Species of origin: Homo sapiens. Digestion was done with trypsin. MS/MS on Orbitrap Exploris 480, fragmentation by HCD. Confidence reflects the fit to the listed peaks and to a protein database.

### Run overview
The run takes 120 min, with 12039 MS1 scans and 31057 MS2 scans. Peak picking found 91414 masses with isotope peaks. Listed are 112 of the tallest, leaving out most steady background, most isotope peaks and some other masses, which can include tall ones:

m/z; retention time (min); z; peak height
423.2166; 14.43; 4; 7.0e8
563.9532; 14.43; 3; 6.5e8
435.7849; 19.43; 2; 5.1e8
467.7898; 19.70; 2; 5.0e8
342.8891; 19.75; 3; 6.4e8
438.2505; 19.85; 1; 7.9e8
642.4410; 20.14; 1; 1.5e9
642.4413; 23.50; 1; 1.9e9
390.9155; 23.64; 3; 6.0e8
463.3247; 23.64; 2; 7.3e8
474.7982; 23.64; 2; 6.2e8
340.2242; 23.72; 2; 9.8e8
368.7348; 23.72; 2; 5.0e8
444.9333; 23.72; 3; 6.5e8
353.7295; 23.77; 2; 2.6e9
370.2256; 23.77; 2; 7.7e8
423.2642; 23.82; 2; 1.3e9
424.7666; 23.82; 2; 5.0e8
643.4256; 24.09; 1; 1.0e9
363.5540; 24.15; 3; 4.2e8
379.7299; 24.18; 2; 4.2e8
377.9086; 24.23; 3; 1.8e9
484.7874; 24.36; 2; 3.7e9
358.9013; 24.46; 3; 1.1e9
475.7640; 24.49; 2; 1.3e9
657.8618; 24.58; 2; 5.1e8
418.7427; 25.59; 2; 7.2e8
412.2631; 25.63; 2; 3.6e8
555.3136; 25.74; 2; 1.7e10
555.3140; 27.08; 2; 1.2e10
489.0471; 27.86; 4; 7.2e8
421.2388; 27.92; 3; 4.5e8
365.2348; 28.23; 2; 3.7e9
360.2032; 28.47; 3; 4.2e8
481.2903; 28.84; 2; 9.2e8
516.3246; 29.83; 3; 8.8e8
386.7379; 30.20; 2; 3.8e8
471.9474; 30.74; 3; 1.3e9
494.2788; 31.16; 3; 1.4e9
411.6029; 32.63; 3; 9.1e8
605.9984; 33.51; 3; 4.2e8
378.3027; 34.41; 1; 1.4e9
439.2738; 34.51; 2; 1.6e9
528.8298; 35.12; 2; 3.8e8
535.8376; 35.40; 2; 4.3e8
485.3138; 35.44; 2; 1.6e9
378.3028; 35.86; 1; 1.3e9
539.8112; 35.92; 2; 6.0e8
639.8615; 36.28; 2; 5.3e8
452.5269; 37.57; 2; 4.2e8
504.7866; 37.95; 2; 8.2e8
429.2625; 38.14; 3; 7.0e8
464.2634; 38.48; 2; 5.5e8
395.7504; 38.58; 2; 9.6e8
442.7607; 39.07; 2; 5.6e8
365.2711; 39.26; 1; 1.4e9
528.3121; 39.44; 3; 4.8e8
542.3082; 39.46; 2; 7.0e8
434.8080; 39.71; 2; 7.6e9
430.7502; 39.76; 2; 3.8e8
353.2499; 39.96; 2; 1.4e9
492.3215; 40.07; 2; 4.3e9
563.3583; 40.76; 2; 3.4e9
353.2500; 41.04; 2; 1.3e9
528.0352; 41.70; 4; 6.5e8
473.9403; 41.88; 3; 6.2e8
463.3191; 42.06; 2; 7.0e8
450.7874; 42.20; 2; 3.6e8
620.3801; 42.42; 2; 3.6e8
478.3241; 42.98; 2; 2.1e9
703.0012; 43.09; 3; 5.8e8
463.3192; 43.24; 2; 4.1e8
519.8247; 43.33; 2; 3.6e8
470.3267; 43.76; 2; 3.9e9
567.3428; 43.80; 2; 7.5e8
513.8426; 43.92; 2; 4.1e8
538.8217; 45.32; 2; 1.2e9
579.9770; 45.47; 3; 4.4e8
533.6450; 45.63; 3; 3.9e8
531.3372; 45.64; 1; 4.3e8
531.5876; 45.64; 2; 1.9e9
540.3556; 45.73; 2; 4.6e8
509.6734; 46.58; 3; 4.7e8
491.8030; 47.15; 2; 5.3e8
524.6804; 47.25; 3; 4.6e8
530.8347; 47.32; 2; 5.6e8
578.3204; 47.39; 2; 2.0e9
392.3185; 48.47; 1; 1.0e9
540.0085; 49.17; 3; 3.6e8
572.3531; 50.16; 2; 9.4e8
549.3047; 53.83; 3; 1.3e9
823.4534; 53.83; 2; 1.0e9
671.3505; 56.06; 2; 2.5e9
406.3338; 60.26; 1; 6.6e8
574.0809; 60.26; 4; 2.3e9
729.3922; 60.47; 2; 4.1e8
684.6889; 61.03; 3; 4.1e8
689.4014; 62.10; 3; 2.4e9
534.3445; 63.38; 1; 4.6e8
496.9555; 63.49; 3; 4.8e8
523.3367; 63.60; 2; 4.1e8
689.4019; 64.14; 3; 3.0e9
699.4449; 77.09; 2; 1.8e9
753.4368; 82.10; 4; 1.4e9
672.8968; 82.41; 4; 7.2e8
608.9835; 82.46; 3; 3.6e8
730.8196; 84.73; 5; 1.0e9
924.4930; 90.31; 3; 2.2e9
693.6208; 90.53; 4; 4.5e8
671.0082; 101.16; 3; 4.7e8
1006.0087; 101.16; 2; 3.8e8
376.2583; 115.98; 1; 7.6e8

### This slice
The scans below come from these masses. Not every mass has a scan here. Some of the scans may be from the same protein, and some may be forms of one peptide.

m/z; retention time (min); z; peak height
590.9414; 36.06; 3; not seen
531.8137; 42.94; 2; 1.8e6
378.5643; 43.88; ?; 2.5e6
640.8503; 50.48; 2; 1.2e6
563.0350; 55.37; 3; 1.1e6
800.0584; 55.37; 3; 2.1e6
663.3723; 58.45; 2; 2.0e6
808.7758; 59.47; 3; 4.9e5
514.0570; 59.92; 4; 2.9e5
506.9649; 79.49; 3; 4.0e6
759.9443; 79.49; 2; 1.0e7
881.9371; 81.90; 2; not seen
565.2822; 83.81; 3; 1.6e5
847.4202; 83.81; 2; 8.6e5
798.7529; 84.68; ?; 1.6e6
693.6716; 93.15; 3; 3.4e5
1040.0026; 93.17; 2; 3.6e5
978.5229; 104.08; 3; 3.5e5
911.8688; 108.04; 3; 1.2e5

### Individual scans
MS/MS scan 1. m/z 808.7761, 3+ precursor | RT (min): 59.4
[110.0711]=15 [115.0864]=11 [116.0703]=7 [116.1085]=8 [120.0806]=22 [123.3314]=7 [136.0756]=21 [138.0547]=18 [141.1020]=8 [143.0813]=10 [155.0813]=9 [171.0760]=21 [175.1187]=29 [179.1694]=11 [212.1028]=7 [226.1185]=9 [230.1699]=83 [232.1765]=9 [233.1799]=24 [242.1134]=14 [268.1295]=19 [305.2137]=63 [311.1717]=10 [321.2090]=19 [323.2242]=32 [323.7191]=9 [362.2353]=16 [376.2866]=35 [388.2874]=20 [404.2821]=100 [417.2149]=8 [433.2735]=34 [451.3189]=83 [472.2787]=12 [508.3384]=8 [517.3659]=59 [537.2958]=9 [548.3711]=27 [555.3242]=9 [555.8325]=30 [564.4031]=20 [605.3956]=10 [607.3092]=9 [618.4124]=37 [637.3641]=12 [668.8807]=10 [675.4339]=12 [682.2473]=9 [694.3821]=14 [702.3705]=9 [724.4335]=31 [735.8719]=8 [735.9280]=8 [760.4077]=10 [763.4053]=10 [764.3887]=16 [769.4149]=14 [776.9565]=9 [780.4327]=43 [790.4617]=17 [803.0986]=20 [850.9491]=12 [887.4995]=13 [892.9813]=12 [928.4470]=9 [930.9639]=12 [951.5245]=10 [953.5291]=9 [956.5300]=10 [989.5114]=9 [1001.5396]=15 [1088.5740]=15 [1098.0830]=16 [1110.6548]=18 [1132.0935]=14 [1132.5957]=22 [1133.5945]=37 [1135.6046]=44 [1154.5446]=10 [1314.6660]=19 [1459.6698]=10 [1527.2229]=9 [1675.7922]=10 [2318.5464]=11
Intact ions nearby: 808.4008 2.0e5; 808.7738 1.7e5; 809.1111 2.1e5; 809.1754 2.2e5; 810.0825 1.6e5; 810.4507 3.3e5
Top candidate: (tmtpro)-VC(cam)K(tmtpro)NPESNYC(cam)LK(tmtpro)
Confidence: 0.99
Protein: All-trans-retinol dehydrogenase [NAD(+)] ADH1B (ADH1B, P00325)
Annotated peaks: 136.0756 = imm Y | 305.2137 = whole tag | 376.2866 = a1 | 404.2821 = b1 | 451.3189 = y1 | 555.8325 = b4++ | 564.4031 = y2 | 668.8807 = b6++ | 724.4335 = y3 | 760.4077 = b8-H2O++ | 769.4149 = b8++ | 803.0986 = precursor-NH3+++ | 850.9491 = b9++ | 887.4995 = y4 | 930.9639 = b10++ | 1001.5396 = y5 | 1088.5740 = y6 | 1110.6548 = b4 | 1314.6660 = y8

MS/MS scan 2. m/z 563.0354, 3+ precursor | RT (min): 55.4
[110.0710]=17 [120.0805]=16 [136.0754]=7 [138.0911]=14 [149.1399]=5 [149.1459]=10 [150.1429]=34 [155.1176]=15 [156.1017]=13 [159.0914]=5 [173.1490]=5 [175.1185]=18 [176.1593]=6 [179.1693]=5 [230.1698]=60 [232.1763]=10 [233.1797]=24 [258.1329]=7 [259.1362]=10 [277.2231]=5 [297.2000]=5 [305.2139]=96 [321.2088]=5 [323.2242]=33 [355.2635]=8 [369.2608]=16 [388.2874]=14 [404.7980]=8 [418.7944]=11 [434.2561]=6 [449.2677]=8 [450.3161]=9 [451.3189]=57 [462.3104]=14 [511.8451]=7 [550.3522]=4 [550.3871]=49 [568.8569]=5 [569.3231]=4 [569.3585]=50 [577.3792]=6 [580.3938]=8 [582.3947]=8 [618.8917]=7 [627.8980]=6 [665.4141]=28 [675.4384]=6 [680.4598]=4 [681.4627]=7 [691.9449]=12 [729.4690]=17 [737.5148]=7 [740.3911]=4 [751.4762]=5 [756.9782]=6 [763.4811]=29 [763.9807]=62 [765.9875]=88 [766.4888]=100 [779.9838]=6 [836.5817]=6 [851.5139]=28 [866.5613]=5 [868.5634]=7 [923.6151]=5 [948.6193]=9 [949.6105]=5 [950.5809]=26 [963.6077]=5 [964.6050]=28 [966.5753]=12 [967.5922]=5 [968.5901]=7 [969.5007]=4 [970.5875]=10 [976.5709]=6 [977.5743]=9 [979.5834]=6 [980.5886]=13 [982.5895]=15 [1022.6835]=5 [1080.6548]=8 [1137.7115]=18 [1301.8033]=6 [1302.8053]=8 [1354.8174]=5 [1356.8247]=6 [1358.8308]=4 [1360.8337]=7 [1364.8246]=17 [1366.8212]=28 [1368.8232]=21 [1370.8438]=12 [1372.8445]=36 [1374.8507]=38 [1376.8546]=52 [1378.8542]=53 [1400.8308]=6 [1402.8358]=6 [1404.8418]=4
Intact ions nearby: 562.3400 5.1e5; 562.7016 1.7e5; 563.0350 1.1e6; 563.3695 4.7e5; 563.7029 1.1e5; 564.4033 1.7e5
Top candidate: (tmtpro)-K(tmtpro)VSVN(deam)VK(tmtpro)
Confidence: 0.99
Protein: Caveolae-associated protein 1 (CAVIN1, Q6NZI2)
Annotated peaks: 305.2139 = whole tag | 369.2608 = b1++ | 418.7944 = b2++ | 451.3189 = y1 | 462.3104 = b3++ | 511.8451 = b4++ | 550.3871 = y2 | 569.3585 = b5++ | 618.8917 = b6++ | 665.4141 = y3 | 737.5148 = b1 | 836.5817 = b2 | 851.5139 = y5 | 923.6151 = b3 | 950.5809 = y6 | 1022.6835 = b4 | 1137.7115 = b5

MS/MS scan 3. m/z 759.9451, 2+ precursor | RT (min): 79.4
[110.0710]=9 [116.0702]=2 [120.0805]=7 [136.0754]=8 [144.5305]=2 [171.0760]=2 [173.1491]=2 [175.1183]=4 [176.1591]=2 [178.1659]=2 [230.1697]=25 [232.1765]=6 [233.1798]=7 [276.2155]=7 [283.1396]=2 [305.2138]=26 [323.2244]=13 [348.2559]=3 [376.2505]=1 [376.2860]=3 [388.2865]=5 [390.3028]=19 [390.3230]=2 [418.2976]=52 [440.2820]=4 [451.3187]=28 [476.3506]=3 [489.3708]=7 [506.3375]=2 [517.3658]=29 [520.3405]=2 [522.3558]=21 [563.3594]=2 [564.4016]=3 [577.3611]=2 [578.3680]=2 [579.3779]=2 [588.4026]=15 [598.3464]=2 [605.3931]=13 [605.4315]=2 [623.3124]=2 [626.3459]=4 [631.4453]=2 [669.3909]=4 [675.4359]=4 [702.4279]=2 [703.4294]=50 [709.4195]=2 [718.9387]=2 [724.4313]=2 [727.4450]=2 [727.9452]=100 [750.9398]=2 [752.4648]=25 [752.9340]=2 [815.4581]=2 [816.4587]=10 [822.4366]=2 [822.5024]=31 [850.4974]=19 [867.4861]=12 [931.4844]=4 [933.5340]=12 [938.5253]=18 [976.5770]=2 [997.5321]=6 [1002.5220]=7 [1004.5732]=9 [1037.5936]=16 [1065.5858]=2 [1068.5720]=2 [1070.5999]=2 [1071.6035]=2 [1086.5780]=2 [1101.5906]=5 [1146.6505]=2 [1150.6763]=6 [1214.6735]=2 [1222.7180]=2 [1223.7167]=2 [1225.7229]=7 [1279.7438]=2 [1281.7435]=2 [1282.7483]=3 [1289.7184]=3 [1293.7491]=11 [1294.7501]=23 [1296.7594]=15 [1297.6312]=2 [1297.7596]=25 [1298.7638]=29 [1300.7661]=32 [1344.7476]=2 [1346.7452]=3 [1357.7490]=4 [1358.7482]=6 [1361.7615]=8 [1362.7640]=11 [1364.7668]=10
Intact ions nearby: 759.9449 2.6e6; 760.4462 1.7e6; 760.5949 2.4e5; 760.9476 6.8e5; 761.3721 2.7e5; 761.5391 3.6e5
Top candidate: (tmtpro)-LVADFM(ox)AK(tmtpro)
Confidence: 0.99
Protein: All-trans-retinol dehydrogenase [NAD(+)] ADH1B (ADH1B, P00325) (or a close relative)
Annotated peaks: 120.0805 = imm F | 305.2138 = whole tag | 390.3028 = a1 | 418.2976 = b1 | 451.3187 = y1 | 489.3708 = a2 | 517.3658 = b2 | 522.3558 = y2 | 588.4026 = b3 | 605.3931 = y3-CH4SO | 669.3909 = y3 | 675.4359 = a4 | 703.4294 = b4 | 727.9452 = precursor-CH4SO++ | 750.9398 = precursor-H2O++ | 752.4648 = y4-CH4SO | 816.4587 = y4 | 822.5024 = a5 | 850.4974 = b5 | 867.4861 = y5-CH4SO | 931.4844 = y5 | 933.5340 = b6-CH4SO | 938.5253 = y6-CH4SO | 997.5321 = b6 | 1002.5220 = y6 | 1004.5732 = b7-CH4SO | 1037.5936 = y7-CH4SO | 1068.5720 = b7 | 1101.5906 = y7

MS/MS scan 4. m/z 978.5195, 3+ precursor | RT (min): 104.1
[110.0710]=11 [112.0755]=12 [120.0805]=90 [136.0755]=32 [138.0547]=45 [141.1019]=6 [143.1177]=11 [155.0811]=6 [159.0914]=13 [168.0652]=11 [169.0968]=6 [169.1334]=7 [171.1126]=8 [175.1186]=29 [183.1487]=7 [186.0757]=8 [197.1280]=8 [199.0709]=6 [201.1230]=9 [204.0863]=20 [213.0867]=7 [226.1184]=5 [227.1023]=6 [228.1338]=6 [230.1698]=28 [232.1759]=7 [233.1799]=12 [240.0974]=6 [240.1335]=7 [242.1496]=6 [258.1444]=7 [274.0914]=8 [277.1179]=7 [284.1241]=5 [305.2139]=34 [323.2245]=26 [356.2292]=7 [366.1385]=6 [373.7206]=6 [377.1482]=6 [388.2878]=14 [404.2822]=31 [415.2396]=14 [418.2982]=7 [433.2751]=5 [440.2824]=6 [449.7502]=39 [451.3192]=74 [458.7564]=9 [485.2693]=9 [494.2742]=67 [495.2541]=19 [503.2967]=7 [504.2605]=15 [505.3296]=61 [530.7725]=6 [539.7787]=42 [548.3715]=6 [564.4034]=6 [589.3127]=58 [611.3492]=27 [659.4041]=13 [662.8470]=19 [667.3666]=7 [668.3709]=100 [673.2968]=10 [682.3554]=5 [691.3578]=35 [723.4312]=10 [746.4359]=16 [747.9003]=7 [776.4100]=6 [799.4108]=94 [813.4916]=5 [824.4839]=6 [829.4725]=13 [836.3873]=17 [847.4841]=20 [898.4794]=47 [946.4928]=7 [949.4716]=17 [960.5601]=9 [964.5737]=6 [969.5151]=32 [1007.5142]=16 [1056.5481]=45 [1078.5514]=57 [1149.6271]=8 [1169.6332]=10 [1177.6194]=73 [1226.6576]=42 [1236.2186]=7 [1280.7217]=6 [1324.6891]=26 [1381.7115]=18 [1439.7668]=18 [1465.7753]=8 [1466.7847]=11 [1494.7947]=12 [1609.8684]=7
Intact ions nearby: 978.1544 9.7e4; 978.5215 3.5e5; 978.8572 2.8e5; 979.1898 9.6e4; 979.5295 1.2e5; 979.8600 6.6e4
Top candidate: (tmtpro)-VTPGSTC(cam)AVFGLGGVGLSAVMGC(cam)K(tmtpro)
Confidence: 0.99
Protein: All-trans-retinol dehydrogenase [NAD(+)] ADH1B (ADH1B, P00325) (or a close relative)
Annotated peaks: 120.0805 = imm F | 143.1177 = internal-AV-CO | 155.0811 = internal-PG | 171.1126 = internal-AV | 201.1230 = internal-LS | 228.1338 = internal-GLG | 240.1335 = internal-GLS-H2O | 258.1444 = internal-GLS | 305.2139 = whole tag | 404.2822 = b1 | 451.3192 = y1 | 505.3296 = b2 | 611.3492 = y2 | 659.4041 = b4 | 668.3709 = y3 | 746.4359 = b5 | 799.4108 = y4 | 829.4725 = b6-H2O | 847.4841 = b6 | 898.4794 = y5 | 969.5151 = y6 | 1007.5142 = b7 | 1056.5481 = y7 | 1078.5514 = b8 | 1149.6271 = a9 | 1169.6332 = y8 | 1177.6194 = b9 | 1226.6576 = y9 | 1324.6891 = b10 | 1381.7115 = b11 | 1439.7668 = y12 | 1494.7947 = b12 | 1609.8684 = y14

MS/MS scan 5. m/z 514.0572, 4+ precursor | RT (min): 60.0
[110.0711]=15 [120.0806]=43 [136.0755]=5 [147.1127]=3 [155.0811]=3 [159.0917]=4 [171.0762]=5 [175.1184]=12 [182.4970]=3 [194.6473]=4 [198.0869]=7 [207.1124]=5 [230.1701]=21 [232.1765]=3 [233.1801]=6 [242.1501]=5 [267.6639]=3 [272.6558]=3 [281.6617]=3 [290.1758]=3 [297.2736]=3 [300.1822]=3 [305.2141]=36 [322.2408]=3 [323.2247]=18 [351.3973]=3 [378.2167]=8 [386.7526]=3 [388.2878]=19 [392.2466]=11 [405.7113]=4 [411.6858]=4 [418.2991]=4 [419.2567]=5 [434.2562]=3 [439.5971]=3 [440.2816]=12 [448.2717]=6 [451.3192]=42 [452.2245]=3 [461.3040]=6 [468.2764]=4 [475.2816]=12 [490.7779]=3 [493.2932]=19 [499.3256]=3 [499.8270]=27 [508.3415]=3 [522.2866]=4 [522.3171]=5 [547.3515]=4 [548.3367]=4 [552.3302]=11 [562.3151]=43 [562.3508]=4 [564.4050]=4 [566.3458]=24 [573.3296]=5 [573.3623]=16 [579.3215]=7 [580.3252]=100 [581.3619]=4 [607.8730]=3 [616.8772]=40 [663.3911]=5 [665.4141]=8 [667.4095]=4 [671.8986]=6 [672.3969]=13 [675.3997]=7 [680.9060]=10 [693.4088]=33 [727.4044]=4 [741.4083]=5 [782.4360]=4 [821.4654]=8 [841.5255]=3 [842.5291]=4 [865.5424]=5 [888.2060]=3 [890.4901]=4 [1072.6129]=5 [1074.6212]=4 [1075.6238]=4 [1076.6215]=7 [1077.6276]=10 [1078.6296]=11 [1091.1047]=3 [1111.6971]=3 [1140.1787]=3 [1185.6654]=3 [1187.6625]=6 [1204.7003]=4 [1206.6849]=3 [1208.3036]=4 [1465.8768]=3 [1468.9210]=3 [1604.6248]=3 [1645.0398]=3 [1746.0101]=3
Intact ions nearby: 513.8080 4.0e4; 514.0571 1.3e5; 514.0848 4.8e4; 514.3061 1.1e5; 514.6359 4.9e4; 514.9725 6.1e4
Top candidate: (tmtpro)-STSIQSFK(tmtpro)DK(tmtpro)
Confidence: 0.99
Protein: Plastin-3 (PLS3, P13797)
Annotated peaks: 120.0806 = imm F | 242.1501 = internal-IQ | 305.2141 = whole tag | 392.2466 = b1 | 451.3192 = y1 | 475.2816 = b2-H2O | 493.2932 = b2 | 499.8270 = y3++ | 548.3367 = y2-H2O | 552.3302 = a3 | 562.3151 = b3-H2O | 566.3458 = y2 | 573.3623 = y4++ | 580.3252 = b3 | 607.8730 = y5-H2O++ | 616.8772 = y5++ | 665.4141 = a4 | 667.4095 = internal-SFK(tmtpro) | 671.8986 = y6-H2O++ | 672.3969 = y6-NH3++ | 675.3997 = b4-H2O | 680.9060 = y6++ | 693.4088 = b4 | 782.4360 = internal-SFK(tmtpro)D | 821.4654 = b5 | 890.4901 = b6-H2O

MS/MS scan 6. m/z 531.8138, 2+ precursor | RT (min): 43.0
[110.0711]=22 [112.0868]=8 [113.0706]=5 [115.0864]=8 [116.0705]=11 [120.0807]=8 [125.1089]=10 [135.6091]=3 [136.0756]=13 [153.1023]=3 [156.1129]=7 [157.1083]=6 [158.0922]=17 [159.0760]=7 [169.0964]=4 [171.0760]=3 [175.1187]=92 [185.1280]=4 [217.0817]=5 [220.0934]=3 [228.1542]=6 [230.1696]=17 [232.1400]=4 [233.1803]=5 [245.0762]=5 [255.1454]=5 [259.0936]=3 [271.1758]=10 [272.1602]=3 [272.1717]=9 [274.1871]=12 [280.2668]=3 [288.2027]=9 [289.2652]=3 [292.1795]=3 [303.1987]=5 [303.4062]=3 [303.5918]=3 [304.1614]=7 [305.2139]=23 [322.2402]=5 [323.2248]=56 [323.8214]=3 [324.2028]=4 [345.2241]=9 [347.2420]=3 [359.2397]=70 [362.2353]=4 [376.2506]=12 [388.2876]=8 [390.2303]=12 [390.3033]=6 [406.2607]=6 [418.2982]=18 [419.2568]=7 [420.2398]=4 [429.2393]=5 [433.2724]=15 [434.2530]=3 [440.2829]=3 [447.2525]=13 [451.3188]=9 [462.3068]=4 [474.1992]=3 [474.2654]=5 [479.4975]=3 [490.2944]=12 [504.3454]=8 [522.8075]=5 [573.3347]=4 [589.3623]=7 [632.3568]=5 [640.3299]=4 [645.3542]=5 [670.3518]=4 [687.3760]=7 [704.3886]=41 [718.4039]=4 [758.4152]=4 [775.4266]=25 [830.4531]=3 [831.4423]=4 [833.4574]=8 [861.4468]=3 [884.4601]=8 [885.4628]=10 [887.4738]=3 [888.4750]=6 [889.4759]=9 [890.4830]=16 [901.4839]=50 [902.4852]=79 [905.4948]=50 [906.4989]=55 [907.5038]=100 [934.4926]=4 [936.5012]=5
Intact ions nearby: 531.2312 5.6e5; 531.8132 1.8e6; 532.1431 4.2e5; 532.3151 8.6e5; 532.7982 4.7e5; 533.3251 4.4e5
Top candidate: (tmtpro)-NAVEGLR
Confidence: 0.95
Protein: Phospholipid-transporting ATPase IH (ATP11A, P98196)
Annotated peaks: 112.0868 = imm R-NH3 | 157.1083 = y1-H2O | 158.0922 = y1-NH3 | 175.1187 = y1 | 271.1758 = y2-NH3 | 288.2027 = y2 | 305.2139 = whole tag | 345.2241 = y3 | 419.2568 = b1 | 474.2654 = y4 | 490.2944 = b2 | 522.8075 = precursor-H2O++ | 573.3347 = y5 | 589.3623 = b3 | 718.4039 = b4 | 775.4266 = b5

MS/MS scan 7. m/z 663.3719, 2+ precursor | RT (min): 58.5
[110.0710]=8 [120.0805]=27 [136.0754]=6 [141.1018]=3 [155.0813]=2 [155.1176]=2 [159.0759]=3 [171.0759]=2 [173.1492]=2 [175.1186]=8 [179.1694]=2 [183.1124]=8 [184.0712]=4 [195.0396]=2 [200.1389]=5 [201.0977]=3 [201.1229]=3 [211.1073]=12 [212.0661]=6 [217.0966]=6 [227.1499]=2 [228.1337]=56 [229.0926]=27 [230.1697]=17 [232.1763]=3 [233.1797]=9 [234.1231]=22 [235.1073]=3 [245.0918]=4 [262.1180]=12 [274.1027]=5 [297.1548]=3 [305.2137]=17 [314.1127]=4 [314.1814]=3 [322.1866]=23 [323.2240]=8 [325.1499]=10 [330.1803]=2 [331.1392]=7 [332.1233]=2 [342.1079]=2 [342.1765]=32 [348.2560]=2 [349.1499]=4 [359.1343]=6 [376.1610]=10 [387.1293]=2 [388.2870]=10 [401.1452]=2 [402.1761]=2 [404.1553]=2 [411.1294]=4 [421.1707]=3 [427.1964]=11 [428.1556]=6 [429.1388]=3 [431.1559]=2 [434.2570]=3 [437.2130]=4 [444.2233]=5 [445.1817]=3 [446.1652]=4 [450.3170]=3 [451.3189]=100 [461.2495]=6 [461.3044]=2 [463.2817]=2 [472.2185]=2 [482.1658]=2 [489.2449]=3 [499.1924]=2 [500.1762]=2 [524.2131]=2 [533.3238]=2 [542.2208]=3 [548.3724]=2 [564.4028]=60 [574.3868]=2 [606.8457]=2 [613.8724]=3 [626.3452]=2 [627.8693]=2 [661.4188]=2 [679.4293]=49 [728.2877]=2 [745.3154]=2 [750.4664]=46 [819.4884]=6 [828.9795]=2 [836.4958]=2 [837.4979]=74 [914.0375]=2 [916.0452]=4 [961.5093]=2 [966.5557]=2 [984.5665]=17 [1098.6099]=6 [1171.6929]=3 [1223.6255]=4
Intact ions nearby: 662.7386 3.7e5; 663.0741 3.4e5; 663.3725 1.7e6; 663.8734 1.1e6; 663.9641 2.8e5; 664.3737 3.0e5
Top candidate: INNFSADIK(tmtpro)
Confidence: 0.99
Protein: Plastin-3 (PLS3, P13797)
Annotated peaks: 120.0805 = imm F | 159.0759 = internal-SA | 200.1389 = a2 | 201.0977 = internal-NN-CO | 211.1073 = b2-NH3 | 217.0966 = internal-FS-H2O | 228.1337 = b2 | 229.0926 = internal-NN | 234.1231 = internal-NF-CO | 235.1073 = internal-FS | 262.1180 = internal-NF | 274.1027 = internal-SAD | 305.2137 = whole tag | 314.1814 = a3 | 325.1499 = b3-NH3 | 331.1392 = internal-NFS-H2O | 342.1765 = b3 | 349.1499 = internal-NFS | 376.1610 = internal-NNF | 421.1707 = internal-FSAD | 451.3189 = y1 | 461.2495 = a4 | 472.2185 = b4-NH3 | 489.2449 = b4 | 564.4028 = y2 | 661.4188 = y3-H2O | 679.4293 = y3 | 745.3154 = b7-NH3 | 750.4664 = y4 | 819.4884 = y5-H2O | 837.4979 = y5 | 966.5557 = y6-H2O | 984.5665 = y6 | 1098.6099 = y7

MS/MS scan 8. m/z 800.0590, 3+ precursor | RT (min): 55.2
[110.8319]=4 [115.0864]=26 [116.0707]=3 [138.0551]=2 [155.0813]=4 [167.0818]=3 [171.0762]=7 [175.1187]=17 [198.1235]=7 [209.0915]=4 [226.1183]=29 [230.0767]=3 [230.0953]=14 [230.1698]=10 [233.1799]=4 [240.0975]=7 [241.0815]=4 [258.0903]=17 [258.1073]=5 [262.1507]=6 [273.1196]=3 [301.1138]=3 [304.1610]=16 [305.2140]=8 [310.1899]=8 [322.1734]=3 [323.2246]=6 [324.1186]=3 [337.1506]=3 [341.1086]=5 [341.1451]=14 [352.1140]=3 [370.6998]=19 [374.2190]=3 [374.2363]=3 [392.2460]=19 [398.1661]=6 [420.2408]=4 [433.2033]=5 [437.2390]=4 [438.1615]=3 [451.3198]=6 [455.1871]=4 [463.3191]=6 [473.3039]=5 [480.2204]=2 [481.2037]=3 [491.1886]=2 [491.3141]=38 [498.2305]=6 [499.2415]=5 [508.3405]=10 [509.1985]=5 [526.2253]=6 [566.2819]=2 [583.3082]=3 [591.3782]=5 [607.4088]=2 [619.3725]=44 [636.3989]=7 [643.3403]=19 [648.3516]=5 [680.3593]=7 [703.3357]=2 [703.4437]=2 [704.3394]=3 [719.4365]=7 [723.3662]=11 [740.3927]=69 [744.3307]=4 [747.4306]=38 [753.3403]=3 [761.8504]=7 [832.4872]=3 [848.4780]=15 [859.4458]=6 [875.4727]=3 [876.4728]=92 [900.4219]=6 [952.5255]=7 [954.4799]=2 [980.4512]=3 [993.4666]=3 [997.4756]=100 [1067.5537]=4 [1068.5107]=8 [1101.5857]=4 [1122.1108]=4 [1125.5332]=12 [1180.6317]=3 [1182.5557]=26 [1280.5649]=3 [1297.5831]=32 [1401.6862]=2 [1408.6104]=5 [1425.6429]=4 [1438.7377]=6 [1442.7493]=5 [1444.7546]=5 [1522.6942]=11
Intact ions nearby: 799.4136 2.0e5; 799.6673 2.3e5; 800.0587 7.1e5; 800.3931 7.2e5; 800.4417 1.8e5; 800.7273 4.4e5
Top candidate: (tmtpro)-SVQQEPQN(deam)GGAPC(cam)PPLEER
Confidence: 0.99
Protein: Somatomedin-B and thrombospondin type-1 domain-containing protein (SBSPON, Q8IVN8)
Annotated peaks: 175.1187 = y1 | 198.1235 = internal-PQ-CO | 226.1183 = internal-PQ | 230.0767 = internal-N(deam)GG | 230.0953 = internal-PC(cam)-CO | 240.0975 = internal-QE-H2O | 258.0903 = internal-PC(cam) | 258.1073 = internal-QE | 301.1138 = internal-QN(deam)G | 304.1610 = y2 | 305.2140 = whole tag | 322.1734 = y5++ | 341.1451 = internal-PQN(deam) | 370.6998 = y6++ | 392.2460 = b1 | 398.1661 = internal-PQN(deam)G | 433.2033 = y3 | 437.2390 = internal-PPLE | 455.1871 = internal-PQN(deam)GG | 463.3191 = a2 | 473.3039 = b2-H2O | 491.3141 = b2 | 499.2415 = y8++ | 526.2253 = internal-PQN(deam)GGA | 566.2819 = internal-PPLEE | 591.3782 = a3 | 619.3725 = b3 | 643.3403 = y5 | 719.4365 = a4 | 723.3662 = y6-NH3 | 740.3927 = y6 | 747.4306 = b4 | 753.3403 = y14-NH3++ | 761.8504 = y14++ | 848.4780 = a5 | 859.4458 = b5-NH3 | 876.4728 = b5 | 900.4219 = y7 | 980.4512 = y8-NH3 | 997.4756 = y8 | 1068.5107 = y9 | 1101.5857 = b7 | 1125.5332 = y10 | 1182.5557 = y11 | 1280.5649 = y12-NH3 | 1297.5831 = y12 | 1401.6862 = b11 | 1408.6104 = y13-NH3 | 1425.6429 = y13 | 1522.6942 = y14

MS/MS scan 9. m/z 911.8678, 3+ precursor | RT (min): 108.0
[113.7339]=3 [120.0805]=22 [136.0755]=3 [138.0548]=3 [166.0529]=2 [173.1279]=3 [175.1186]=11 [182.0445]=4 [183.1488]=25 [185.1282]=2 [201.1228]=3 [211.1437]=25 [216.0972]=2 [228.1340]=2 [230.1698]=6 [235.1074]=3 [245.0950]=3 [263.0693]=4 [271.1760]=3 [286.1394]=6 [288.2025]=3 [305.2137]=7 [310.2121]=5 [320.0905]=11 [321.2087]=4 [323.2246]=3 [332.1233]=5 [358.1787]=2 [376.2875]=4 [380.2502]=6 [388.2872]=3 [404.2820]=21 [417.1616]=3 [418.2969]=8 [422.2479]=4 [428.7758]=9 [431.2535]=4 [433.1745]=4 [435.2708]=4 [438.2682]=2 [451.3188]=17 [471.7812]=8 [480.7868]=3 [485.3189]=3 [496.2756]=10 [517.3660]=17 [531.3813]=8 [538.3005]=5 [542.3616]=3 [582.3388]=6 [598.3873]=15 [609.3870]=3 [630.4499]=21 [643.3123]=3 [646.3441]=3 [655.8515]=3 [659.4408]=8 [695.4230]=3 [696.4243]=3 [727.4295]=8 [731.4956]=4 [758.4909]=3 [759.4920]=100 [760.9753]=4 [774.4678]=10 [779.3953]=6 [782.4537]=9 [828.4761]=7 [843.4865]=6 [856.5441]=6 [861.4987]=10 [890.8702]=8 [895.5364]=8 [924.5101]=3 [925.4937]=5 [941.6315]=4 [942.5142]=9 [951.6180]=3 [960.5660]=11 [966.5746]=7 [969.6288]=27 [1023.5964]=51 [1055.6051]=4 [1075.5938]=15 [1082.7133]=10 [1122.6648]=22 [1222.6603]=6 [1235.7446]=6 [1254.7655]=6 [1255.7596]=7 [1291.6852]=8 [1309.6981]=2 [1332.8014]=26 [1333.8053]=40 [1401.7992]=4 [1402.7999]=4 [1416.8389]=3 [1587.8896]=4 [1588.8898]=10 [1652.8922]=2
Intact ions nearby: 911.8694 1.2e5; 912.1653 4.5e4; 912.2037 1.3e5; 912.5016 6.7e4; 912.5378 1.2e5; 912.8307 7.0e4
Top candidate: (tmtpro)-VILEPLIGDM(ox)PLVGALSIFFLR
Confidence: 0.99
Protein: Extended synaptotagmin-2 (ESYT2, A0FGR8)
Annotated peaks: 120.0805 = imm F | 173.1279 = internal-LS-CO | 175.1186 = y1 | 183.1488 = internal-PL-CO | 185.1282 = internal-AL | 201.1228 = internal-LS | 211.1437 = internal-PL | 228.1340 = internal-VGA | 245.0950 = internal-M(ox)P | 263.0693 = internal-DM(ox) | 271.1760 = y2-NH3 | 286.1394 = internal-IGD | 288.2025 = y2 | 305.2137 = whole tag | 310.2121 = internal-PLV | 320.0905 = internal-GDM(ox) | 358.1787 = internal-M(ox)PL | 376.2875 = a1 | 404.2820 = b1 | 433.1745 = internal-IGDM(ox) | 435.2708 = y3 | 438.2682 = internal-PLVGA | 496.2756 = internal-PLIGD | 517.3660 = b2 | 582.3388 = y4 | 630.4499 = b3 | 643.3123 = internal-PLIGDM(ox) | 695.4230 = y5 | 731.4956 = a4 | 759.4920 = b4 | 782.4537 = y6 | 856.5441 = b5 | 895.5364 = y7 | 941.6315 = a6 | 951.6180 = b6-H2O | 966.5746 = y8 | 969.6288 = b6 | 1023.5964 = y9 | 1082.7133 = b7 | 1122.6648 = y10 | 1235.7446 = y11 | 1254.7655 = b9 | 1255.7596 = b9 M+1 | 1332.8014 = y12 | 1333.8053 = y12 M+1 | 1401.7992 = b10 | 1402.7999 = b10 M+1 | 1587.8896 = y15-CH4SO

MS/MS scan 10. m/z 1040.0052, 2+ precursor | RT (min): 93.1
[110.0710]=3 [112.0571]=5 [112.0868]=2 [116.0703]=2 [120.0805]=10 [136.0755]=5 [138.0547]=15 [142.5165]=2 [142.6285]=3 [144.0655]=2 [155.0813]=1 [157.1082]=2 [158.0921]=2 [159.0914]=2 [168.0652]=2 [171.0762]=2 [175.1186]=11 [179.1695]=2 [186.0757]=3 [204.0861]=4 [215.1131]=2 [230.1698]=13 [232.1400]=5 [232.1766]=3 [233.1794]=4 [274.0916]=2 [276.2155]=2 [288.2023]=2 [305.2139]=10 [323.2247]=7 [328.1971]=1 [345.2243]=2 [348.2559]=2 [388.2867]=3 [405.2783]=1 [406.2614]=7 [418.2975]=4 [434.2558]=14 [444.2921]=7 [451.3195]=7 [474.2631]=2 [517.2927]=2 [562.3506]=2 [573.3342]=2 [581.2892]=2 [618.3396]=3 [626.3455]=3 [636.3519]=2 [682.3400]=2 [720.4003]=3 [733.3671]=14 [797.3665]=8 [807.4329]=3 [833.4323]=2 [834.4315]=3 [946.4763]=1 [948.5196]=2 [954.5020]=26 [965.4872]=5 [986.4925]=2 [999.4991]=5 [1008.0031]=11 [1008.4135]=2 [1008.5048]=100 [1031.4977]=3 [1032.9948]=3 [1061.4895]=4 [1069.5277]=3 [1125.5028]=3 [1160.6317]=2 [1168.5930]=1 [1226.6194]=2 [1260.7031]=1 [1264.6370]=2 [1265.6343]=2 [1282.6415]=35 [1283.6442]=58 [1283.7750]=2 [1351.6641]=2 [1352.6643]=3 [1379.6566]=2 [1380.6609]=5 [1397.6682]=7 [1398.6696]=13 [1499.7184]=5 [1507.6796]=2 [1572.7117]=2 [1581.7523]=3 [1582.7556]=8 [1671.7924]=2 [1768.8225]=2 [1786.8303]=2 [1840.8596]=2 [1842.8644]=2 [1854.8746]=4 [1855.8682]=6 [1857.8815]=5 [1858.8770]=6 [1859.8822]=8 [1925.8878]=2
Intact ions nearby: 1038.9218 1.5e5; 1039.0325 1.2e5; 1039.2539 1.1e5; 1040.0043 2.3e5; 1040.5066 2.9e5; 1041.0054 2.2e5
Top candidate: (tmtpro)-EM(ox)TDGGVDFSFEVIGR
Confidence: 0.99
Protein: All-trans-retinol dehydrogenase [NAD(+)] ADH1B (ADH1B, P00325) (or a close relative)
Annotated peaks: 112.0868 = imm R-NH3 | 120.0805 = imm F | 157.1082 = y1-H2O | 158.0921 = y1-NH3 | 175.1186 = y1 | 215.1131 = y2-NH3 | 232.1400 = y2 | 305.2139 = whole tag | 328.1971 = y3-NH3 | 345.2243 = y3 | 406.2614 = a1 | 434.2558 = b1 | 444.2921 = y4 | 517.2927 = b2-CH4SO | 573.3342 = y5 | 581.2892 = b2 | 618.3396 = b3-CH4SO | 682.3400 = b3 | 720.4003 = y6 | 733.3671 = b4-CH4SO | 797.3665 = b4 | 807.4329 = y7 | 946.4763 = b7-CH4SO | 954.5020 = y8 | 1008.0031 = precursor-CH4SO++ | 1031.4977 = precursor-NH3++ | 1069.5277 = y9 | 1125.5028 = b8 | 1168.5930 = y10 | 1264.6370 = y12-H2O | 1265.6343 = y12-H2O M+1 | 1282.6415 = y12 | 1379.6566 = y13-H2O | 1397.6682 = y13 | 1581.7523 = y15-CH4SO

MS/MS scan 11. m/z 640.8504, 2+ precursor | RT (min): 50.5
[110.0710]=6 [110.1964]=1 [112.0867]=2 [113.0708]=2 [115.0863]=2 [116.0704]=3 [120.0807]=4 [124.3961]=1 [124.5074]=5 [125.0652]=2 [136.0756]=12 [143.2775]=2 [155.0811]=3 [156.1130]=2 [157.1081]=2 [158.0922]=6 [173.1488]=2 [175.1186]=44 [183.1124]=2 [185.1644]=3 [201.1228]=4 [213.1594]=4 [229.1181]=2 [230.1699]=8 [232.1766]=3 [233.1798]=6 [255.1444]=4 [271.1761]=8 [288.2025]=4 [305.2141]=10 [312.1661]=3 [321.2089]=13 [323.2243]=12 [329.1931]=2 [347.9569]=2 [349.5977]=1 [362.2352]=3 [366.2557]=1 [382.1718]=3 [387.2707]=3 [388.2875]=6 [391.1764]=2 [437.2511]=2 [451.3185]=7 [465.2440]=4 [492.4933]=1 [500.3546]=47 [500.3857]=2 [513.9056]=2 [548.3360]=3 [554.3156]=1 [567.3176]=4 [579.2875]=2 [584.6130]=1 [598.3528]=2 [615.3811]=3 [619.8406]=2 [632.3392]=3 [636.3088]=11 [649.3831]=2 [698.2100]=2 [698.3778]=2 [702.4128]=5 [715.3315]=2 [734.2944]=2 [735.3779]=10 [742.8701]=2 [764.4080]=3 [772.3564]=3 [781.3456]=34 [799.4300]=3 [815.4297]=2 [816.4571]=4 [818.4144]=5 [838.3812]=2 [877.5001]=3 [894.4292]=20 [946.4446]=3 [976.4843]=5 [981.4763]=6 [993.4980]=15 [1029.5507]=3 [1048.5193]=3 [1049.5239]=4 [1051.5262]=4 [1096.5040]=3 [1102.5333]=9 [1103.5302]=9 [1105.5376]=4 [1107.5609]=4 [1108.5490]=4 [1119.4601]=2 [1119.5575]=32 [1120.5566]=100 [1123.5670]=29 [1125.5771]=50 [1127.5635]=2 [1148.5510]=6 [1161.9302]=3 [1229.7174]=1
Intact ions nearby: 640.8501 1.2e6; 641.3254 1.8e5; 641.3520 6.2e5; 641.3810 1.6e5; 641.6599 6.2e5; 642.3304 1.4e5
Top candidate: (tmtpro)-C(cam)NSDLVIR
Confidence: 0.75
Could also be: (tmtpro)-C(cam)NSDIVIR (0.25)
These differ only by I and L, which have the same mass.
Protein: Metalloproteinase inhibitor 3 (TIMP3, P35625) (or a close relative)
Annotated peaks under the best match: 112.0867 = imm R-NH3 | 157.1081 = y1-H2O | 158.0922 = y1-NH3 | 175.1186 = y1 | 271.1761 = y2-NH3 | 288.2025 = y2 | 305.2141 = whole tag | 387.2707 = y3 | 437.2511 = a1 | 465.2440 = b1 | 500.3546 = y4 | 579.2875 = b2 | 598.3528 = y5-NH3 | 615.3811 = y5 | 632.3392 = precursor-NH3++ | 702.4128 = y6 | 781.3456 = b4 | 799.4300 = y7-NH3 | 816.4571 = y7 | 894.4292 = b5 | 993.4980 = b6

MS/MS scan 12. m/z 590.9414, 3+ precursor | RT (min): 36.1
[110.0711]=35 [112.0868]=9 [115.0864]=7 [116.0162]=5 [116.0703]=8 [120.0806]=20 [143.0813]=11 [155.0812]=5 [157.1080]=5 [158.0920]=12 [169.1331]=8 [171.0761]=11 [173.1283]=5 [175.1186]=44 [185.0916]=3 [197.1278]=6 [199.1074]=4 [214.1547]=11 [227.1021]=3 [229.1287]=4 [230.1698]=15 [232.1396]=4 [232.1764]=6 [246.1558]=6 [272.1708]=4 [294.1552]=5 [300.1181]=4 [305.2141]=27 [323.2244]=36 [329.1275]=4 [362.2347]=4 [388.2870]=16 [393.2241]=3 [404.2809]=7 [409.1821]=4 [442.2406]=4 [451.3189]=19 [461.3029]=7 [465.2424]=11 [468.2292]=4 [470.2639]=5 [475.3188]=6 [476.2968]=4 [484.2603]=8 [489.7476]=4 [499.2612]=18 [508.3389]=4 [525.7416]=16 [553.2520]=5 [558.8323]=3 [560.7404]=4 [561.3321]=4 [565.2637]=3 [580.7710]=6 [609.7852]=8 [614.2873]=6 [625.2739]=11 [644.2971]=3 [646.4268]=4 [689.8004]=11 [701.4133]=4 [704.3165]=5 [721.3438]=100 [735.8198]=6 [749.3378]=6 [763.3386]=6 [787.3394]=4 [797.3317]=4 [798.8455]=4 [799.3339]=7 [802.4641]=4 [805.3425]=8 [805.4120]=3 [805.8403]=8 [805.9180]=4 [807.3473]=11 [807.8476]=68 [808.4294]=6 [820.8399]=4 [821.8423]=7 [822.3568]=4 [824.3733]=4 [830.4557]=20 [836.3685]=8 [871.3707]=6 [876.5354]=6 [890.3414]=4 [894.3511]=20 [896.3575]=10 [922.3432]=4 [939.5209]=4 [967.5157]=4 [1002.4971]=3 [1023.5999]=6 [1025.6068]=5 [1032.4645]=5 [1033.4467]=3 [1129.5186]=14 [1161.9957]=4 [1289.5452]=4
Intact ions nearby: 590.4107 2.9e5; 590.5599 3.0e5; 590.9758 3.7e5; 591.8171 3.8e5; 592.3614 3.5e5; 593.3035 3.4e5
Top candidate: (tmtpro)-C(cam)C(cam)PGRDPAC(cam)FAR
Confidence: 0.99
Protein: Somatomedin-B and thrombospondin type-1 domain-containing protein (SBSPON, Q8IVN8)
Annotated peaks: 112.0868 = imm R-NH3 | 120.0806 = imm F | 157.1080 = y1-H2O | 158.0920 = y1-NH3 | 175.1186 = y1 | 229.1287 = y2-NH3 | 246.1558 = y2 | 305.2141 = whole tag | 329.1275 = internal-PAC(cam) | 393.2241 = y3 | 465.2424 = b1 | 468.2292 = b5++ | 525.7416 = b6++ | 553.2520 = y4 | 565.2637 = b7-H2O++ | 609.7852 = b8++ | 625.2739 = b2 | 689.8004 = b9++ | 704.3165 = b3-H2O | 721.3438 = y6 | 763.3386 = b10++ | 798.8455 = b11++ | 836.3685 = y7 | 1032.4645 = b6-H2O | 1033.4467 = b6-NH3 | 1129.5186 = b7-H2O | 1289.5452 = y11-NH3

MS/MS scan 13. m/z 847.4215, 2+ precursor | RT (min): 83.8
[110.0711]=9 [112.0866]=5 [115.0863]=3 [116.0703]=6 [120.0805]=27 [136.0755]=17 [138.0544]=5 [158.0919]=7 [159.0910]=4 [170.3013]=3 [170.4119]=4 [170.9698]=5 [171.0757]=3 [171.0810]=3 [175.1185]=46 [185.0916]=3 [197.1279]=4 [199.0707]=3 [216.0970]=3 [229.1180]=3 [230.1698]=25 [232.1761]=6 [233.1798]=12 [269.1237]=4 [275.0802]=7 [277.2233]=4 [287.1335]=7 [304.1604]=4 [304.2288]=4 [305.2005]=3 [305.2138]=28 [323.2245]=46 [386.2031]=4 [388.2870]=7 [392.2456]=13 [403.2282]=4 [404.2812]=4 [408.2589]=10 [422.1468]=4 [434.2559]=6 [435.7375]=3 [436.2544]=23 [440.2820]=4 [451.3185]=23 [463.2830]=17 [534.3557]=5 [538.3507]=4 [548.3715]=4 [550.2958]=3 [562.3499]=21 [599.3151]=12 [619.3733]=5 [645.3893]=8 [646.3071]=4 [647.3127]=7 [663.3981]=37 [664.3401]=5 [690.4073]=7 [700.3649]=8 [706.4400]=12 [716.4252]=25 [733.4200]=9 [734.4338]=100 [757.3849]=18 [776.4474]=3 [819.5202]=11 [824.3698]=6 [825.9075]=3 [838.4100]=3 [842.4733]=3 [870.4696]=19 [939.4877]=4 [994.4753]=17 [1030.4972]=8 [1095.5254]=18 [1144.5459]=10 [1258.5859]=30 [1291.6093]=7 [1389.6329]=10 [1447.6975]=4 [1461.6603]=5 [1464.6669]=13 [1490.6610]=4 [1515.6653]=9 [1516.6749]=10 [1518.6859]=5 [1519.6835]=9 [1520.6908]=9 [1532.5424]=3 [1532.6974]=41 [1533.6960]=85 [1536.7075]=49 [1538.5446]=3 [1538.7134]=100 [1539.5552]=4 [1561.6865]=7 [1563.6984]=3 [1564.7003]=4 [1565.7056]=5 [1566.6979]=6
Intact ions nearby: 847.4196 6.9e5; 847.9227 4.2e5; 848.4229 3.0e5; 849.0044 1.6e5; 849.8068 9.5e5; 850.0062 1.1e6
Top candidate: (tmtpro)-MYTGLC(cam)NFVER
Confidence: 0.99
Protein: Metalloproteinase inhibitor 3 (TIMP3, P35625)
Annotated peaks: 112.0866 = imm R-NH3 | 120.0805 = imm F | 136.0755 = imm Y | 158.0919 = y1-NH3 | 175.1185 = y1 | 287.1335 = y2-NH3 | 304.1604 = y2 | 305.2138 = whole tag | 386.2031 = y3-NH3 | 403.2282 = y3 | 408.2589 = a1 | 422.1468 = internal-C(cam)NF | 436.2544 = b1 | 550.2958 = y4 | 599.3151 = b2 | 647.3127 = y5-NH3 | 664.3401 = y5 | 700.3649 = b3 | 757.3849 = b4 | 824.3698 = y6 | 838.4100 = precursor-H2O++ | 842.4733 = a5 | 870.4696 = b5 | 994.4753 = y8 | 1030.4972 = b6 | 1095.5254 = y9 | 1144.5459 = b7 | 1258.5859 = y10 | 1291.6093 = b8

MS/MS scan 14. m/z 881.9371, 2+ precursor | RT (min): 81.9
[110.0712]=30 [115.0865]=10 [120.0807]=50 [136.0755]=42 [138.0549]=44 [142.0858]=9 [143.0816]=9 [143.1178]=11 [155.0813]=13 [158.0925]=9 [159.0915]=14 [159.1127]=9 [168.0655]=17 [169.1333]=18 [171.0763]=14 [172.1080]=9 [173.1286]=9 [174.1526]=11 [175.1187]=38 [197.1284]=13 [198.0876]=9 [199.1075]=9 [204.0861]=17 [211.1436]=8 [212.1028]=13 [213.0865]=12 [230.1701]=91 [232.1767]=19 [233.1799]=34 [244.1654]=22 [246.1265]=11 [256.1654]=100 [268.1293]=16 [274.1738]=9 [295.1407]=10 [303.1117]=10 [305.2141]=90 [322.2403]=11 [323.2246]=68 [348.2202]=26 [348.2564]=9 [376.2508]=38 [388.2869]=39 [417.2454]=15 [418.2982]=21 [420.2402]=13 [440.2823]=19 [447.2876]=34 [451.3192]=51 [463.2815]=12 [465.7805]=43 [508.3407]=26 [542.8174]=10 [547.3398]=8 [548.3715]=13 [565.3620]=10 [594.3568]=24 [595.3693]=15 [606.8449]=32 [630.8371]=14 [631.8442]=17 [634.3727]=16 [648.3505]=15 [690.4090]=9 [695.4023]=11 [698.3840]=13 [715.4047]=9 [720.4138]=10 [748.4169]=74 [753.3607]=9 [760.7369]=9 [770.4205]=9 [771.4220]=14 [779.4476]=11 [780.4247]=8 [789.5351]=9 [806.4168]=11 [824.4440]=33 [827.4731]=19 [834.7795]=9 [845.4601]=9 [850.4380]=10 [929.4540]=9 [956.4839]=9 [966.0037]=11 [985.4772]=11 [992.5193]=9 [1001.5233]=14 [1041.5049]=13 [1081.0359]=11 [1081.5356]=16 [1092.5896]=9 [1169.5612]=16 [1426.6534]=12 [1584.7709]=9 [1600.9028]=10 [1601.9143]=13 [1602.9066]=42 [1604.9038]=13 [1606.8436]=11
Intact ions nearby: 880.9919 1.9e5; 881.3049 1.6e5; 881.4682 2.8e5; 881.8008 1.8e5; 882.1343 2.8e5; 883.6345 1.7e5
Top candidate: no peptide assigned

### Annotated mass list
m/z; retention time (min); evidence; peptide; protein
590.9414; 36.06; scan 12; (tmtpro)-C(cam)C(cam)PGRDPAC(cam)FAR; SBSPON
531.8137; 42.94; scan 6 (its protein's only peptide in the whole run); (tmtpro)-NAVEGLR; ATP11A (rests on one peptide)
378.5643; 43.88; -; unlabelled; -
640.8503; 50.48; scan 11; (tmtpro)-C(cam)NSDLVIR (I or L uncertain); TIMP3 (or a close relative)
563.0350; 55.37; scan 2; (tmtpro)-K(tmtpro)VSVN(deam)VK(tmtpro); CAVIN1
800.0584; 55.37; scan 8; (tmtpro)-SVQQEPQN(deam)GGAPC(cam)PPLEER; SBSPON
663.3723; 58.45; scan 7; INNFSADIK(tmtpro); PLS3
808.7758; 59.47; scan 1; (tmtpro)-VC(cam)K(tmtpro)NPESNYC(cam)LK(tmtpro); ADH1B
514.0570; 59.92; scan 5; (tmtpro)-STSIQSFK(tmtpro)DK(tmtpro); PLS3
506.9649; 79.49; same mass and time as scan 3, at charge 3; (tmtpro)-LVADFM(ox)AK(tmtpro); ADH1B (or a close relative)
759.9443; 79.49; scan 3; (tmtpro)-LVADFM(ox)AK(tmtpro); ADH1B (or a close relative)
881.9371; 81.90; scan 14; unlabelled; -
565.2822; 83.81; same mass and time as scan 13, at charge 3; (tmtpro)-MYTGLC(cam)NFVER; TIMP3
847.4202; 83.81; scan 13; (tmtpro)-MYTGLC(cam)NFVER; TIMP3
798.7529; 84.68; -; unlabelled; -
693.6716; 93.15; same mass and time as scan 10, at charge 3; (tmtpro)-EM(ox)TDGGVDFSFEVIGR; ADH1B (or a close relative)
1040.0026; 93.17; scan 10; (tmtpro)-EM(ox)TDGGVDFSFEVIGR; ADH1B (or a close relative)
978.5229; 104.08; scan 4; (tmtpro)-VTPGSTC(cam)AVFGLGGVGLSAVMGC(cam)K(tmtpro); ADH1B (or a close relative)
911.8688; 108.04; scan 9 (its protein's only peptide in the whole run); (tmtpro)-VILEPLIGDM(ox)PLVGALSIFFLR; ESYT2 (rests on one peptide)

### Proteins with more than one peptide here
- Scans 1, 3, 4 and 10: 4 peptides of All-trans-retinol dehydrogenase [NAD(+)] ADH1B (ADH1B, P00325). These scans cover residues 103-114, 190-213, 257-272 and 332-339 of its 375 residues. 3 of the peptides could also come from a close relative.
- Scans 5 and 7: 2 peptides of Plastin-3 (PLS3, P13797). These scans cover residues 289-297 and 538-547 of its 630 residues.
- Scans 8 and 12: 2 peptides of Somatomedin-B and thrombospondin type-1 domain-containing protein (SBSPON, Q8IVN8). These scans cover residues 28-39 and 100-118 of its 264 residues.
- Scans 11 and 13: 2 peptides of Metalloproteinase inhibitor 3 (TIMP3, P35625). These scans cover residues 36-43 and 113-123 of its 211 residues. 1 of the peptides could also come from a close relative.